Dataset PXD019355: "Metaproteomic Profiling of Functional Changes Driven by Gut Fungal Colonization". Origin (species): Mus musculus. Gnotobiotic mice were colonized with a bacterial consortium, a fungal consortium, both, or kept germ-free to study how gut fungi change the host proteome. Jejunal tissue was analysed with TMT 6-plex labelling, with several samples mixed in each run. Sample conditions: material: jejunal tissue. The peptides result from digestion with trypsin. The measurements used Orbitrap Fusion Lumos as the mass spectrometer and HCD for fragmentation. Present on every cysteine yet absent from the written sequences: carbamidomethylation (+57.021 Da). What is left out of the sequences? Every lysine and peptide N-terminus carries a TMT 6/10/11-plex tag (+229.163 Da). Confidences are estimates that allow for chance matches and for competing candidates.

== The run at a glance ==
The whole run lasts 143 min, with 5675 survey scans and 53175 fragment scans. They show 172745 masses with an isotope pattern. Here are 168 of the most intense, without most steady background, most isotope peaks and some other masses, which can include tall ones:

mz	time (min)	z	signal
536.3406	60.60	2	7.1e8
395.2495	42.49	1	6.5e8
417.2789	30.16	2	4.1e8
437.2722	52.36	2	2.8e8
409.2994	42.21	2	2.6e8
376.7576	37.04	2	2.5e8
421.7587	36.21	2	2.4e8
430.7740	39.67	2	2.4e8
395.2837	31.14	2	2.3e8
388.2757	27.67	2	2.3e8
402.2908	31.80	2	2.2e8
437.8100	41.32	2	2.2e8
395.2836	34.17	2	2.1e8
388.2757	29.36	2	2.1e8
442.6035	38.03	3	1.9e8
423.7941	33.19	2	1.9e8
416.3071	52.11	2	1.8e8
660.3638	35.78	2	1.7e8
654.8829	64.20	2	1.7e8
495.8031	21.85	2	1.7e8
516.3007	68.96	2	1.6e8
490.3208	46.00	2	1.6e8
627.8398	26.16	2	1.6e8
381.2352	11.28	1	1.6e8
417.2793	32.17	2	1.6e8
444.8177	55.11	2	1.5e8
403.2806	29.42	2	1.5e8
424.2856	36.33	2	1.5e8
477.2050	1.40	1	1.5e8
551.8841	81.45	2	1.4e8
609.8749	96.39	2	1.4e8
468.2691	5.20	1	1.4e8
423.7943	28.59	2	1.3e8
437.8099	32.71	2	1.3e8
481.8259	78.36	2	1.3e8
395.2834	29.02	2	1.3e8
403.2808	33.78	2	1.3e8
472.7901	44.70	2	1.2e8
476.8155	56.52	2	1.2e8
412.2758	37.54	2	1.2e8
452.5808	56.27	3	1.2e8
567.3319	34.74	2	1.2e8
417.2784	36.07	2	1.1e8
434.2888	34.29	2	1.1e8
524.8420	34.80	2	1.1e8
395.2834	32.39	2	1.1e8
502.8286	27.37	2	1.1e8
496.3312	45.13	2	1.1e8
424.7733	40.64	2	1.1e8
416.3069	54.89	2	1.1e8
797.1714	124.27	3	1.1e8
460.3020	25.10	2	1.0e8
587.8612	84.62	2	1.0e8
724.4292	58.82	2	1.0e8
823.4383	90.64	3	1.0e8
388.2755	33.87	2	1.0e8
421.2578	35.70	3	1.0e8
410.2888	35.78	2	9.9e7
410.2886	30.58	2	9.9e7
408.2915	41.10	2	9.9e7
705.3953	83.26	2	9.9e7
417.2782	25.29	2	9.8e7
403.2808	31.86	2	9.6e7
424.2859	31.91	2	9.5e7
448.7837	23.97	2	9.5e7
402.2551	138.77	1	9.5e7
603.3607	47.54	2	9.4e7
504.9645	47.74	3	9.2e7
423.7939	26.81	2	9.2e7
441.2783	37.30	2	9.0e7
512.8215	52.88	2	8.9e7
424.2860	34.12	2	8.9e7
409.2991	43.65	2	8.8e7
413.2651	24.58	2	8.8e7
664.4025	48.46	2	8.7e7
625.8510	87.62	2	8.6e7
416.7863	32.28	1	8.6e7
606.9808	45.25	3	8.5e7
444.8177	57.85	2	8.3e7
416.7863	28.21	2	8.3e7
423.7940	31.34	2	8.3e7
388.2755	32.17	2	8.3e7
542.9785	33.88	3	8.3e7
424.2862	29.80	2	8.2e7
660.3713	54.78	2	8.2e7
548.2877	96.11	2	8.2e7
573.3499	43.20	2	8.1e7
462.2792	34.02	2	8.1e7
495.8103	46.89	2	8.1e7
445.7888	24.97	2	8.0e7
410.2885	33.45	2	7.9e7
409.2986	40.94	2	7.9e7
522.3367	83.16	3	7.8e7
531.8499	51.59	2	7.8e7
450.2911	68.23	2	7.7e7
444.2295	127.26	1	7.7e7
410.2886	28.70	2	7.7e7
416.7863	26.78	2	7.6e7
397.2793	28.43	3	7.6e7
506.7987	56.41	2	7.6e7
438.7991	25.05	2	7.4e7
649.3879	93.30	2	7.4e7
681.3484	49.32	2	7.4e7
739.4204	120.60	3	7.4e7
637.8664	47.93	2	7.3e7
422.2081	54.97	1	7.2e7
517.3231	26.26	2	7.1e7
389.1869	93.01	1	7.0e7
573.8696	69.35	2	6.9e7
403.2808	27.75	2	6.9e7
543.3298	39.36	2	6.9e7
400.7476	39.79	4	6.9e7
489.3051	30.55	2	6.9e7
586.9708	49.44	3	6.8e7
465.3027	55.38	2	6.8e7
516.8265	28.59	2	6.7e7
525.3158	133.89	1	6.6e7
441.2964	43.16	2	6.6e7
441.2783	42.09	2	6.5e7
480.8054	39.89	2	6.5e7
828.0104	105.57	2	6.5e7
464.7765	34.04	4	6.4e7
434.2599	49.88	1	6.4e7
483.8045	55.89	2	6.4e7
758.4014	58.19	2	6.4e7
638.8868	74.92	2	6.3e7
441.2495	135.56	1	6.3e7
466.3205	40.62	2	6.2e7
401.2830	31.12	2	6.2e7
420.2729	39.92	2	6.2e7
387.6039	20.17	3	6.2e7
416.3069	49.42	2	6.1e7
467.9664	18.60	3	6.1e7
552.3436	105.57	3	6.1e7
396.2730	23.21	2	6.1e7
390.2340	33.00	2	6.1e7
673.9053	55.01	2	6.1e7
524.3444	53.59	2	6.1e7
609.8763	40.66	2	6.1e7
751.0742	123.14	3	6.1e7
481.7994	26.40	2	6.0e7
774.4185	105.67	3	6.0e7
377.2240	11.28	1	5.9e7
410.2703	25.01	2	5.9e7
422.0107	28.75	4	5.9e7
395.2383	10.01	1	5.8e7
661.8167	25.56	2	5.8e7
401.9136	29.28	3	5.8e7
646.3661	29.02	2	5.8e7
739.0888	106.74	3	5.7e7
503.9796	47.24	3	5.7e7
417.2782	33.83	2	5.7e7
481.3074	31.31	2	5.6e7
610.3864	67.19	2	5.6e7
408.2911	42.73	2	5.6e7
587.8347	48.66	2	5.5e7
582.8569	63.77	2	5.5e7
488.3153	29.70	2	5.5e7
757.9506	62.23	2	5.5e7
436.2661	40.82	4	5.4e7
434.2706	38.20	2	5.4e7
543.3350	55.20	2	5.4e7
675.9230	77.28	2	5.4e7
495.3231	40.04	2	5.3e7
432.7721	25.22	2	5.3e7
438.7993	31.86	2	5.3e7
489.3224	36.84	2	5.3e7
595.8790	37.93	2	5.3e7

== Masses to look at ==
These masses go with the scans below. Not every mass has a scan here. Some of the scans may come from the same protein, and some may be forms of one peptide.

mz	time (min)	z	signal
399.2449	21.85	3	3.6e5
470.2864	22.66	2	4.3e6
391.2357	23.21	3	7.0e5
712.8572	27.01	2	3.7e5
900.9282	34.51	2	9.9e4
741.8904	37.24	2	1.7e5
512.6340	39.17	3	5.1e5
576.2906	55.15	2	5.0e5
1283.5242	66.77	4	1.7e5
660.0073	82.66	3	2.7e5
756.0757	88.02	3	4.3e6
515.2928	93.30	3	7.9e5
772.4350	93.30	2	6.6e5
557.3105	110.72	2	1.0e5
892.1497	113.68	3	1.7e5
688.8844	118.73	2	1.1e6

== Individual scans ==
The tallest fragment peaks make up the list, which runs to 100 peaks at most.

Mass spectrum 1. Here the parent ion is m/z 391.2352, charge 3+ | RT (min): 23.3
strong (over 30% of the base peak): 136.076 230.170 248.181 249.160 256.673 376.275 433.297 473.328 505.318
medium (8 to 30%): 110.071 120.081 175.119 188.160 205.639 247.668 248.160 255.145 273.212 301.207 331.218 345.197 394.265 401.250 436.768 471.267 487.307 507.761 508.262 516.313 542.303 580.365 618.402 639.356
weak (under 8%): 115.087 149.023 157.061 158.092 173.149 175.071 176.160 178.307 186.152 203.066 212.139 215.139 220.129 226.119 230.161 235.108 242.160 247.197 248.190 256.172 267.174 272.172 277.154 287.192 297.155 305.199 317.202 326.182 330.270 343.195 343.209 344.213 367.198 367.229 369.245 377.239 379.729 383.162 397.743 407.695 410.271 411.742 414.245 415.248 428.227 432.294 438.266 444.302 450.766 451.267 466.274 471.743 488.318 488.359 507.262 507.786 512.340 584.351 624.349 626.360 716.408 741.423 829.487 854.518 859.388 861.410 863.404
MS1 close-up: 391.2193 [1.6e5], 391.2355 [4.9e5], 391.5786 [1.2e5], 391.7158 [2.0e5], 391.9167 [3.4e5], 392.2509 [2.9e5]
Peak identities: [(175.119, "y1 +R"), (272.172, "y2 +P"), (343.209, "y3 +A"), (414.245, "y4 +A"), (471.267, "y5 +G"), (542.303, "y6 +A"), (639.356, "y7 +P"), (377.239, "b1 +F"), (267.174, "b2²⁺ +R"), (379.729, "b5²⁺ +PAG"), (829.487, "b6 +A"), (415.248, "b6²⁺"), (450.766, "b7²⁺ +A"), (158.092, "y1-NH3"), (255.145, "y2-NH3"), (326.182, "y3-NH3"), (516.313, "b2-NH3"), (741.423, "b5-NH3"), (120.081, "F immonium"), (230.170, "cleaved tag"), (451.267, "b7²⁺+i")]
Putative peptide: FRPAGAAPR (high)
From: Small ribosomal subunit protein eS26 (Rps26, P62855)

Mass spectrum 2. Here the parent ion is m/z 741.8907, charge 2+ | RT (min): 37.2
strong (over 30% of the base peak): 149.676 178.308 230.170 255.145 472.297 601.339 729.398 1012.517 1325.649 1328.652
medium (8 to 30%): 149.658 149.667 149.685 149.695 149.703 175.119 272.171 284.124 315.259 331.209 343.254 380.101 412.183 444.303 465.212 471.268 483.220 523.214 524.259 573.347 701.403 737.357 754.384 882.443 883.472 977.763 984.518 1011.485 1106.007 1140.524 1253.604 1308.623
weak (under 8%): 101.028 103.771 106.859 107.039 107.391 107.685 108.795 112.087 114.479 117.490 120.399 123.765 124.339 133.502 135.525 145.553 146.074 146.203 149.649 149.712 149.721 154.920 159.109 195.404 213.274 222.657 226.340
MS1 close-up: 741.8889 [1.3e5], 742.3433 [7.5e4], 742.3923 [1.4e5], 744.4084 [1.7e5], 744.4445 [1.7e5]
Peak identities: [(175.119, "y1 +R"), (272.171, "y2 +P"), (471.268, "y4 +QA"), (754.384, "y7 +PGE"), (882.443, "y8 +Q"), (1011.485, "y9 +E"), (1140.524, "y10 +E"), (343.254, "b1 +L"), (472.297, "b2 +E"), (601.339, "b3 +E"), (729.398, "b4 +Q"), (883.472, "b6 +PG"), (1012.517, "b7 +E"), (255.145, "y2-NH3"), (737.357, "y7-NH3"), (315.259, "a1"), (444.303, "a2"), (573.347, "a3"), (701.403, "a4"), (984.518, "a7"), (284.124, "int(PGE)"), (412.183, "int(EQPG)"), (483.220, "int(PGEQA)"), (112.087, "R-NH3 immonium"), (230.170, "cleaved tag")]
Putative peptide: LEEQPGEQAPR (high)
From: Hepatoma-derived growth factor-related protein 2 (Hdgfl2, Q3UMU9)

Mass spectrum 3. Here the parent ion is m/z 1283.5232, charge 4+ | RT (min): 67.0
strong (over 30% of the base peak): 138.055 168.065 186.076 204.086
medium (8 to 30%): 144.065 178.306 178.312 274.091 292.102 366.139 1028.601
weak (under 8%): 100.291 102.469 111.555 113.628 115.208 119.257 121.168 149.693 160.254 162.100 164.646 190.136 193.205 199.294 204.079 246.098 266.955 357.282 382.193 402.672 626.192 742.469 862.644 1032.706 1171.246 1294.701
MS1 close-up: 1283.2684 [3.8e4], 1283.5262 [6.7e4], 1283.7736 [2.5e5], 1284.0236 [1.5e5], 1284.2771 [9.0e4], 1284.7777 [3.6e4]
Peak identities: none
Putative peptide: not identified

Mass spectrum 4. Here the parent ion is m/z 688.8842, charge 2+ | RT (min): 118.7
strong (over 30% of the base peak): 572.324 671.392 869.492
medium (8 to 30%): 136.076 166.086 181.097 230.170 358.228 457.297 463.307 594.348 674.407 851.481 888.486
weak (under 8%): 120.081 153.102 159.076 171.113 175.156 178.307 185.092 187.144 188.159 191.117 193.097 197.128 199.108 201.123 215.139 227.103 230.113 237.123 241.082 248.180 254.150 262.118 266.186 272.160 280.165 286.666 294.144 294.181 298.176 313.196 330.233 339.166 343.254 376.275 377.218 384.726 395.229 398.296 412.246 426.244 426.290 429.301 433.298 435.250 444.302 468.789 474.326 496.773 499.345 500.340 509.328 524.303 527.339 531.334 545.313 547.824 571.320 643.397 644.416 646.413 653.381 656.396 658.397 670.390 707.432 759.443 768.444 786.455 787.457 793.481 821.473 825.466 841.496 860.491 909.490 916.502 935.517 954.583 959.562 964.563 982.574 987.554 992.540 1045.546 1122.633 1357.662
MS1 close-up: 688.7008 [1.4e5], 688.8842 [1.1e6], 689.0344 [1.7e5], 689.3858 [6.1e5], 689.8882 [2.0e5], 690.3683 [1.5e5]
Peak identities: [(166.086, "y1 +F"), (237.123, "y2 +A"), (294.144, "y3 +G"), (358.228, "b1 +Q"), (457.297, "b2 +V"), (572.324, "b3 +D"), (671.392, "b4 +V"), (768.444, "b5 +P"), (869.492, "b6 +T"), (982.574, "b7 +L"), (653.381, "b4-H2O"), (851.481, "b6-H2O"), (964.563, "b7-H2O"), (1122.633, "b9-H2O"), (330.233, "a1"), (429.301, "a2"), (643.397, "a4"), (841.496, "a6"), (954.583, "a7"), (159.076, "int(TG)"), (171.113, "int(PT-CO)"), (181.097, "int(PT-H2O)"), (187.144, "int(TL-CO)"), (197.128, "int(VP)"), (199.108, "int(PT)"), (215.139, "int(TL)"), (230.113, "int(TGA)"), (254.150, "int(LTG-H2O)"), (272.160, "int(LTG)"), (280.165, "int(VPT-H2O)"), (298.176, "int(VPT)"), (120.081, "F immonium"), (230.170, "cleaved tag")]
Putative peptide: QVDVPTLTGAF (high)
From: ATP synthase F(1) complex subunit delta, mitochondrial (Atp5f1d, Q9D3D9)

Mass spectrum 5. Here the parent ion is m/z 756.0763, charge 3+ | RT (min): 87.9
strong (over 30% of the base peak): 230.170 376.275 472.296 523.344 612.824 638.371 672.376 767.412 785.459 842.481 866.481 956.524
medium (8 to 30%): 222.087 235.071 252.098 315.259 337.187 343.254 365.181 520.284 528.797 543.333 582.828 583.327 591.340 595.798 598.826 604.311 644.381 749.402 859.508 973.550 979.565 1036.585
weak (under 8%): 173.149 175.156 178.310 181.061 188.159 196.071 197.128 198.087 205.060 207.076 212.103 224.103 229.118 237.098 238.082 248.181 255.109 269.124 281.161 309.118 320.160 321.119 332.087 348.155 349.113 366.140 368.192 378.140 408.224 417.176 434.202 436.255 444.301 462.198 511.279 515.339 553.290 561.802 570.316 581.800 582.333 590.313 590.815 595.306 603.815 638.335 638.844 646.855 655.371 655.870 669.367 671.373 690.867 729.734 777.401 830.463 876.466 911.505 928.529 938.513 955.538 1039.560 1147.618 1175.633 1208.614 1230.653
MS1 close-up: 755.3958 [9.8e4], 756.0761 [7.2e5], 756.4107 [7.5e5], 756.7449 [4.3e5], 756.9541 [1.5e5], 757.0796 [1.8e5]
Peak identities: none
Putative peptide: no reliable match

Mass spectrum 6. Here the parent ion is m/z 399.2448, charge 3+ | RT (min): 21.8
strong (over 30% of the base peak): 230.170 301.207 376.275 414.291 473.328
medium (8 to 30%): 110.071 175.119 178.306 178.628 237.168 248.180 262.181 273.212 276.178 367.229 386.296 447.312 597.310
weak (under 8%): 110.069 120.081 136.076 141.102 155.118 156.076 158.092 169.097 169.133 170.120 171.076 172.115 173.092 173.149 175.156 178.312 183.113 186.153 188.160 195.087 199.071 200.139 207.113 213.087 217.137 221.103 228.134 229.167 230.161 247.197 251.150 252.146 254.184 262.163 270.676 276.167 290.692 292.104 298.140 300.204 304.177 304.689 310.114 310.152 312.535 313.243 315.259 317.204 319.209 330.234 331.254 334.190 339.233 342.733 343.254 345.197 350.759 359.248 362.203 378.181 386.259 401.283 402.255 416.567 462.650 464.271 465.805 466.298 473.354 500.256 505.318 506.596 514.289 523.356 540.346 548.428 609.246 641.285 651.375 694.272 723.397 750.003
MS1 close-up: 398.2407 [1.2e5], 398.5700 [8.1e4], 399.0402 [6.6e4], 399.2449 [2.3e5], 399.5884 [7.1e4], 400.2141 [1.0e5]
Peak identities: [(376.275, "y1 +K"), (473.328, "y2 +P"), (237.168, "y2²⁺"), (301.207, "b1 +A"), (414.291, "b2 +I"), (276.178, "b3²⁺ +H"), (304.689, "b4²⁺ +G"), (723.397, "b5 +D"), (362.203, "b5²⁺"), (359.248, "y1-NH3"), (273.212, "a1"), (386.296, "a2"), (523.356, "a3"), (195.087, "int(HG)"), (213.087, "int(DP)"), (251.150, "int(IH)"), (310.114, "int(HGD)"), (110.071, "H immonium"), (230.170, "cleaved tag")]
Putative peptide: AIHGDPK (low) or ALHGDPK (low)
From: Tubulin polymerization-promoting protein family member 3 (Tppp3, Q9CRB6) (or a close relative)

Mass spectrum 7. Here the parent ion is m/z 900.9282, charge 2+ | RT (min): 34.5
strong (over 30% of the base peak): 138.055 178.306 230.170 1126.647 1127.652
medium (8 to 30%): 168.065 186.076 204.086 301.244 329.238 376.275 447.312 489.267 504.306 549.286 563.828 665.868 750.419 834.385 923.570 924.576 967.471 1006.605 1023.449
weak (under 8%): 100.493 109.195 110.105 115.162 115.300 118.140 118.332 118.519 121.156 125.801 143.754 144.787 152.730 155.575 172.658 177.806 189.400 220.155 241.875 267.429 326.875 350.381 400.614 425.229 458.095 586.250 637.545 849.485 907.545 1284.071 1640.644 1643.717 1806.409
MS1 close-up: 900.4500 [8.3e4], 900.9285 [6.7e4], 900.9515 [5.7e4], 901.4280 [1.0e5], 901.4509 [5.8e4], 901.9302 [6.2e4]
Peak identities: [(376.275, "y1 +K"), (447.312, "y2 +A"), (750.419, "y5 +SSE"), (967.471, "y7 +GC"), (329.238, "b1 +V"), (489.267, "b2 +C"), (834.385, "b5 +ETD"), (301.244, "a1"), (230.170, "cleaved tag")]
Putative peptide: VCETDGCSSEAK (high)
From: Methionine aminopeptidase 1 (Metap1, Q8BP48)

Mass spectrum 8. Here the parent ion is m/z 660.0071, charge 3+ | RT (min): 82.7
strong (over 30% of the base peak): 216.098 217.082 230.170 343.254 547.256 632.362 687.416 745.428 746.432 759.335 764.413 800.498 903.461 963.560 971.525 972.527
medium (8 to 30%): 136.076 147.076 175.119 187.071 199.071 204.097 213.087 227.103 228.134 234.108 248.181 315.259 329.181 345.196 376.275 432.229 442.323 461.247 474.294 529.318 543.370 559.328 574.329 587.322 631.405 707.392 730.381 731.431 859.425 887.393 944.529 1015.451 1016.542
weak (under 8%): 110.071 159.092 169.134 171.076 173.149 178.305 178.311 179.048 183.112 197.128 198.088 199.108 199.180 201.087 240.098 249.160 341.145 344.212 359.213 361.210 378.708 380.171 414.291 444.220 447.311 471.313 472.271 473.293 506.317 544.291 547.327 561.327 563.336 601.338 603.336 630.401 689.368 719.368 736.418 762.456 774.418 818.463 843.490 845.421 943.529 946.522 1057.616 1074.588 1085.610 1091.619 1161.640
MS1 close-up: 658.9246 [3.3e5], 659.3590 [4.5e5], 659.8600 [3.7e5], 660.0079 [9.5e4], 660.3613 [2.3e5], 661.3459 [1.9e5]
Peak identities: [(175.119, "y1 +R"), (461.247, "y4 +NTA"), (574.329, "y5 +L"), (687.416, "y6 +I"), (344.212, "y6²⁺"), (800.498, "y7 +L"), (963.560, "y8 +Y"), (1091.619, "y9 +Q"), (432.229, "b2 +SD"), (547.256, "b3 +D"), (759.335, "b5 +PD"), (887.393, "b6 +Q"), (1015.451, "b7 +Q"), (444.220, "y4-NH3"), (1074.588, "y9-NH3"), (601.338, "y10-H2O²⁺"), (329.181, "int(LNT)"), (341.145, "int(PDQ)"), (136.076, "Y immonium"), (230.170, "cleaved tag")]
Putative peptide: SDDPDQQYLILNTAR (high)
From: Vacuolar protein sorting-associated protein 35 (Vps35, Q9EQH3)

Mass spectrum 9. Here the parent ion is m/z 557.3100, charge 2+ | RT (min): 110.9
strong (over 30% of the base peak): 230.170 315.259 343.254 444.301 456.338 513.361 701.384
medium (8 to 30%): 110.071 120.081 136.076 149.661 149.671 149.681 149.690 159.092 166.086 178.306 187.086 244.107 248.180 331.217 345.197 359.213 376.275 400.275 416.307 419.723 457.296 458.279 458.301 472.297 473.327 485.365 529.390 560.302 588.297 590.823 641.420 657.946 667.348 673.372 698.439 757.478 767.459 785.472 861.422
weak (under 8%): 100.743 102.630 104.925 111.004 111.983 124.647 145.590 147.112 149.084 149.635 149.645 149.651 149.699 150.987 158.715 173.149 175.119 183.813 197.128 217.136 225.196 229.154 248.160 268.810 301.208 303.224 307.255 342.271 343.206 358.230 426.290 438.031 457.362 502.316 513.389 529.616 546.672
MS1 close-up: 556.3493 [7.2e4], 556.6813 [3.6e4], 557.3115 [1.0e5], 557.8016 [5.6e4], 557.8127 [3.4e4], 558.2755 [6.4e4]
Peak identities: [(166.086, "y1 +F"), (343.254, "b1 +L"), (400.275, "b2 +G"), (513.361, "b3 +I"), (641.420, "b4 +Q"), (698.439, "b5 +G"), (785.472, "b6 +S"), (767.459, "b6-H2O"), (315.259, "a1"), (485.365, "a3"), (757.478, "a6"), (120.081, "F immonium"), (136.076, "Y immonium"), (230.170, "cleaved tag")]
Putative peptide: LGIQGSYF (high)
From: Methionine aminopeptidase 1 (Metap1, Q8BP48)

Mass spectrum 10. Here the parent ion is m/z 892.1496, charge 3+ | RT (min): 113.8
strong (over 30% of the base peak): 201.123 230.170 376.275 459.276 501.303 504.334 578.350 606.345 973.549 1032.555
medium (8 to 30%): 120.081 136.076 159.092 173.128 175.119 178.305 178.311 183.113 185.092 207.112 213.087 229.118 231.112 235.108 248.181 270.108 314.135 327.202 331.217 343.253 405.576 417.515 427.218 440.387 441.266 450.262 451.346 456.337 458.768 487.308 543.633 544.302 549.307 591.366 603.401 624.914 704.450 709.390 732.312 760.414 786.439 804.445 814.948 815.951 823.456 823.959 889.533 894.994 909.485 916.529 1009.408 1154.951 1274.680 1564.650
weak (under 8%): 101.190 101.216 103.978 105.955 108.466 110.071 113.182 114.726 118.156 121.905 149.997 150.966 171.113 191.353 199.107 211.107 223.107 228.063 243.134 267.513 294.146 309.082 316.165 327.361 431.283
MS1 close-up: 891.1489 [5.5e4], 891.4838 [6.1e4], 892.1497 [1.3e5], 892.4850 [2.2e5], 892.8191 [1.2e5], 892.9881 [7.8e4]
Peak identities: [(376.275, "y1 +K"), (504.334, "y2 +Q"), (603.401, "y3 +V"), (704.450, "y4 +T"), (916.529, "y6 +PD"), (458.768, "y6²⁺"), (973.549, "y7 +G"), (331.217, "b1 +T"), (459.276, "b2 +Q"), (606.345, "b3 +F"), (804.445, "b5 +PT"), (1032.555, "b7 +LD"), (1274.680, "b9 +IE"), (487.308, "y2-NH3"), (441.266, "b2-H2O"), (786.439, "b5-H2O"), (431.283, "a2"), (578.350, "a3"), (171.113, "int(PT-CO)"), (173.128, "int(TV-CO)"), (183.113, "int(TV-H2O)"), (185.092, "int(PD-CO)"), (199.107, "int(PT)"), (201.123, "int(TV)"), (213.087, "int(PD)"), (229.118, "int(LD)"), (243.134, "int(IE)"), (270.108, "int(GPD)"), (314.135, "int(PDT)"), (427.218, "int(PTLD)"), (120.081, "F immonium"), (230.170, "cleaved tag")]
Putative peptide: TQFPTLDIEVDGGVGPDTVQK (high)
From: Ribulose-phosphate 3-epimerase (Rpe, Q8VEE0)

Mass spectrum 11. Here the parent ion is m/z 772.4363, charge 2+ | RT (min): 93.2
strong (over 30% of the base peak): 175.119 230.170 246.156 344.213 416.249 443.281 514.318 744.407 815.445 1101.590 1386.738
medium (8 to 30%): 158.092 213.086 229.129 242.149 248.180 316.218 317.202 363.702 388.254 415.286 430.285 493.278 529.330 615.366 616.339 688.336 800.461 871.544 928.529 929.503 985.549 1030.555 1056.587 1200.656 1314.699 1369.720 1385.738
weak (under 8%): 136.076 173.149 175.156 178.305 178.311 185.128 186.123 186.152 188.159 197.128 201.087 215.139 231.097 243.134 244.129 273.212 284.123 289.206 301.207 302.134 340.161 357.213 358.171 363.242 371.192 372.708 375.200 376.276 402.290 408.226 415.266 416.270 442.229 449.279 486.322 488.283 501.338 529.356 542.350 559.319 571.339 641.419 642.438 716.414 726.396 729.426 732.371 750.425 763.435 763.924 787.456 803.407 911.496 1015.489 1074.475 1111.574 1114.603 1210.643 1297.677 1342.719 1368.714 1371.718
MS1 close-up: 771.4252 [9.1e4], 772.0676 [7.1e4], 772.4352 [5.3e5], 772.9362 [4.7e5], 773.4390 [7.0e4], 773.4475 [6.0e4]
Peak identities: [(175.119, "y1 +R"), (246.156, "y2 +A"), (375.200, "y3 +E"), (488.283, "y4 +L"), (559.319, "y5 +A"), (616.339, "y6 +G"), (729.426, "y7 +L"), (800.461, "y8 +A"), (929.503, "y9 +E"), (1030.555, "y10 +T"), (1101.590, "y11 +A"), (1200.656, "y12 +V"), (344.213, "b1 +N"), (443.281, "b2 +V"), (514.318, "b3 +A"), (615.366, "b4 +T"), (744.407, "b5 +E"), (815.445, "b6 +A"), (928.529, "b7 +L"), (985.549, "b8 +G"), (1056.587, "b9 +A"), (158.092, "y1-NH3"), (229.129, "y2-NH3"), (358.171, "y3-NH3"), (726.396, "b5-H2O"), (911.496, "b7-NH3"), (316.218, "a1"), (415.286, "a2"), (486.322, "a3"), (716.414, "a5"), (763.435, "precursor-H2O²⁺"), (763.924, "precursor-NH3²⁺"), (185.128, "int(AL)"), (201.087, "int(EA)"), (213.086, "int(TE-H2O)"), (215.139, "int(LE-CO)"), (231.097, "int(TE)"), (242.149, "int(ALG)"), (243.134, "int(LE)"), (284.123, "int(ATE-H2O)"), (302.134, "int(ATE)"), (371.192, "int(EALG)"), (230.170, "cleaved tag")]
Putative peptide: NVATEALGALEAR (high)
From: Receptor expression-enhancing protein 6 (Reep6, Q9JM62)

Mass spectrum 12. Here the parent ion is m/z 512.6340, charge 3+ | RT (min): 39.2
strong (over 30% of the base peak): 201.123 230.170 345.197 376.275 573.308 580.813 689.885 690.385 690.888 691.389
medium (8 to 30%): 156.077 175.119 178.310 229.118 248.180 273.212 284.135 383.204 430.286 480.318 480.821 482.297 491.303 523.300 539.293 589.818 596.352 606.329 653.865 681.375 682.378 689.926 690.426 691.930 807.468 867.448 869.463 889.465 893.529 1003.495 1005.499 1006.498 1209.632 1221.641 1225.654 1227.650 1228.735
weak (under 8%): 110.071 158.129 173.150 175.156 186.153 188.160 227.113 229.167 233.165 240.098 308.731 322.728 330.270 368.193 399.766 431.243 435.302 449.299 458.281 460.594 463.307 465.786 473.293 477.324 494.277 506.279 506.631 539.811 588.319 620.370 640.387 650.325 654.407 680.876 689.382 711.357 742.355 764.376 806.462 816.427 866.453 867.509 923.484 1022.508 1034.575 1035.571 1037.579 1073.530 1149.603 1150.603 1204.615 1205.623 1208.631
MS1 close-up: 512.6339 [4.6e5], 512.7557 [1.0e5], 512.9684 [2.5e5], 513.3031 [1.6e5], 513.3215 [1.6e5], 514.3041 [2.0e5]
Peak identities: [(376.275, "y1 +K"), (491.303, "y2 +D"), (606.329, "y3 +D"), (482.297, "y4²⁺ +K"), (539.811, "y5²⁺ +D"), (596.352, "y6²⁺ +L"), (345.197, "b1 +D"), (458.281, "b2 +L"), (573.308, "b3 +D"), (465.786, "b4²⁺ +K"), (523.300, "b5²⁺ +D"), (580.813, "b6²⁺ +D"), (473.293, "y2-H2O"), (588.319, "y3-H2O"), (430.286, "a2"), (506.631, "precursor-H2O³⁺"), (230.170, "cleaved tag")]
Putative peptide: DLDKDDK (high)
From: Calcineurin B homologous protein 1 (Chp1, P61022)

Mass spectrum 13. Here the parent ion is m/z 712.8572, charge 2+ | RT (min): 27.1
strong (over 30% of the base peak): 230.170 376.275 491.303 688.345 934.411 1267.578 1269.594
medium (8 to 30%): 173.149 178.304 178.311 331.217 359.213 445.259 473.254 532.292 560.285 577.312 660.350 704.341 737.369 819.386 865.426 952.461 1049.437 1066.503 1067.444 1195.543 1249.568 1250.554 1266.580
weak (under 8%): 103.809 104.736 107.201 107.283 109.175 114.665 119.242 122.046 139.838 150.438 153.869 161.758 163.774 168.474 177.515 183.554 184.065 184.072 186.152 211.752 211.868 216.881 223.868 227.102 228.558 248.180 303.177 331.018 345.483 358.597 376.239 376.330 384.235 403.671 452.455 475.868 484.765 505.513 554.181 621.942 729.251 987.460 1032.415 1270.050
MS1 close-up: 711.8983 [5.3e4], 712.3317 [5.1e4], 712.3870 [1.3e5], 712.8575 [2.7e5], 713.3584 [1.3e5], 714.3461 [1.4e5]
Peak identities: [(376.275, "y1 +K"), (491.303, "y2 +D"), (737.369, "y4 +MD"), (865.426, "y5 +Q"), (952.461, "y6 +S"), (1066.503, "y7 +N"), (359.213, "b1 +E"), (473.254, "b2 +N"), (560.285, "b3 +S"), (688.345, "b4 +Q"), (819.386, "b5 +M"), (934.411, "b6 +D"), (1049.437, "b7 +D"), (1032.415, "b7-NH3"), (331.217, "a1"), (445.259, "a2"), (532.292, "a3"), (660.350, "a4"), (704.341, "precursor-NH3²⁺"), (230.170, "cleaved tag")]
Putative peptide: ENSQMDDK (high)
From: Vacuolar protein sorting-associated protein 35 (Vps35, Q9EQH3)

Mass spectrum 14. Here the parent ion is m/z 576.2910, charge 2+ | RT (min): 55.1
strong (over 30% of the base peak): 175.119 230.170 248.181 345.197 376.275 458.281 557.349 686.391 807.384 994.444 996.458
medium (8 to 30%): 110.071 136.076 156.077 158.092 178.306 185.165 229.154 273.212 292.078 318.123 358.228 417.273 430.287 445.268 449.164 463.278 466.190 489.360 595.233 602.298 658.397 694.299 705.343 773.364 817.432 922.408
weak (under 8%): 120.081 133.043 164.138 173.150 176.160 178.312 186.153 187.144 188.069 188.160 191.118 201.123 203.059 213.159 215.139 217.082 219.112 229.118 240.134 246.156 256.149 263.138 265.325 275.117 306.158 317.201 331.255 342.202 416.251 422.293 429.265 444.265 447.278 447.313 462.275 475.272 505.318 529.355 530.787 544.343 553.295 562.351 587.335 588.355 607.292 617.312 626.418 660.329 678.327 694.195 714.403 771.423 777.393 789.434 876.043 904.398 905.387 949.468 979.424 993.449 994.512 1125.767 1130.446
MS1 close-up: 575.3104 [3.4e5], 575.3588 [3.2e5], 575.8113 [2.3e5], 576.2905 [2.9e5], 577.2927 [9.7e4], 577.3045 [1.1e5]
Peak identities: [(175.119, "y1 +R"), (466.190, "y3 +MC"), (595.233, "y4 +E"), (694.299, "y5 +V"), (807.384, "y6 +L"), (345.197, "b1 +D"), (458.281, "b2 +L"), (557.349, "b3 +V"), (686.391, "b4 +E"), (817.432, "b5 +M"), (158.092, "y1-NH3"), (318.123, "y2-NH3"), (449.164, "y3-NH3"), (317.201, "a1"), (430.287, "a2"), (529.355, "a3"), (658.397, "a4"), (789.434, "a5"), (342.202, "int(LVE)"), (133.043, "C(cam) immonium"), (230.170, "cleaved tag")]
Putative peptide: DLVEMCR (high)
From: Vacuolar protein sorting-associated protein 35 (Vps35, Q9EQH3)

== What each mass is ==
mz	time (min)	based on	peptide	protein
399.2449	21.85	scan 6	AIHGDPK (I or L uncertain)	Tppp3 (or a close relative)
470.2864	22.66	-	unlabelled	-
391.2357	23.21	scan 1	FRPAGAAPR	Rps26
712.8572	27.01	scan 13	ENSQMDDK	Vps35
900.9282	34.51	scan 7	VCETDGCSSEAK	Metap1
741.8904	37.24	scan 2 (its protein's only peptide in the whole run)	LEEQPGEQAPR	Hdgfl2 (rests on one peptide)
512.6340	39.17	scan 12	DLDKDDK	Chp1
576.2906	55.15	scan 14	DLVEMCR	Vps35
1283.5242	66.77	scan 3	unlabelled	-
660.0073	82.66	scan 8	SDDPDQQYLILNTAR	Vps35
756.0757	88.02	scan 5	unlabelled	-
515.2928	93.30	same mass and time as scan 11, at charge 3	NVATEALGALEAR	Reep6
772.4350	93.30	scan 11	NVATEALGALEAR	Reep6
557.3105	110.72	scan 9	LGIQGSYF	Metap1
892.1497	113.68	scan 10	TQFPTLDIEVDGGVGPDTVQK	Rpe
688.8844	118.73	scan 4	QVDVPTLTGAF	Atp5f1d

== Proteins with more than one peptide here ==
- Scans 7 and 9: 2 peptides of Methionine aminopeptidase 1 (Metap1, Q8BP48). These scans cover residues 8-19 and 28-35 of its 386 residues.
- Scans 8, 13 and 14: 3 peptides of Vacuolar protein sorting-associated protein 35 (Vps35, Q9EQH3). These scans cover residues 132-138, 500-514 and 545-552 of its 796 residues.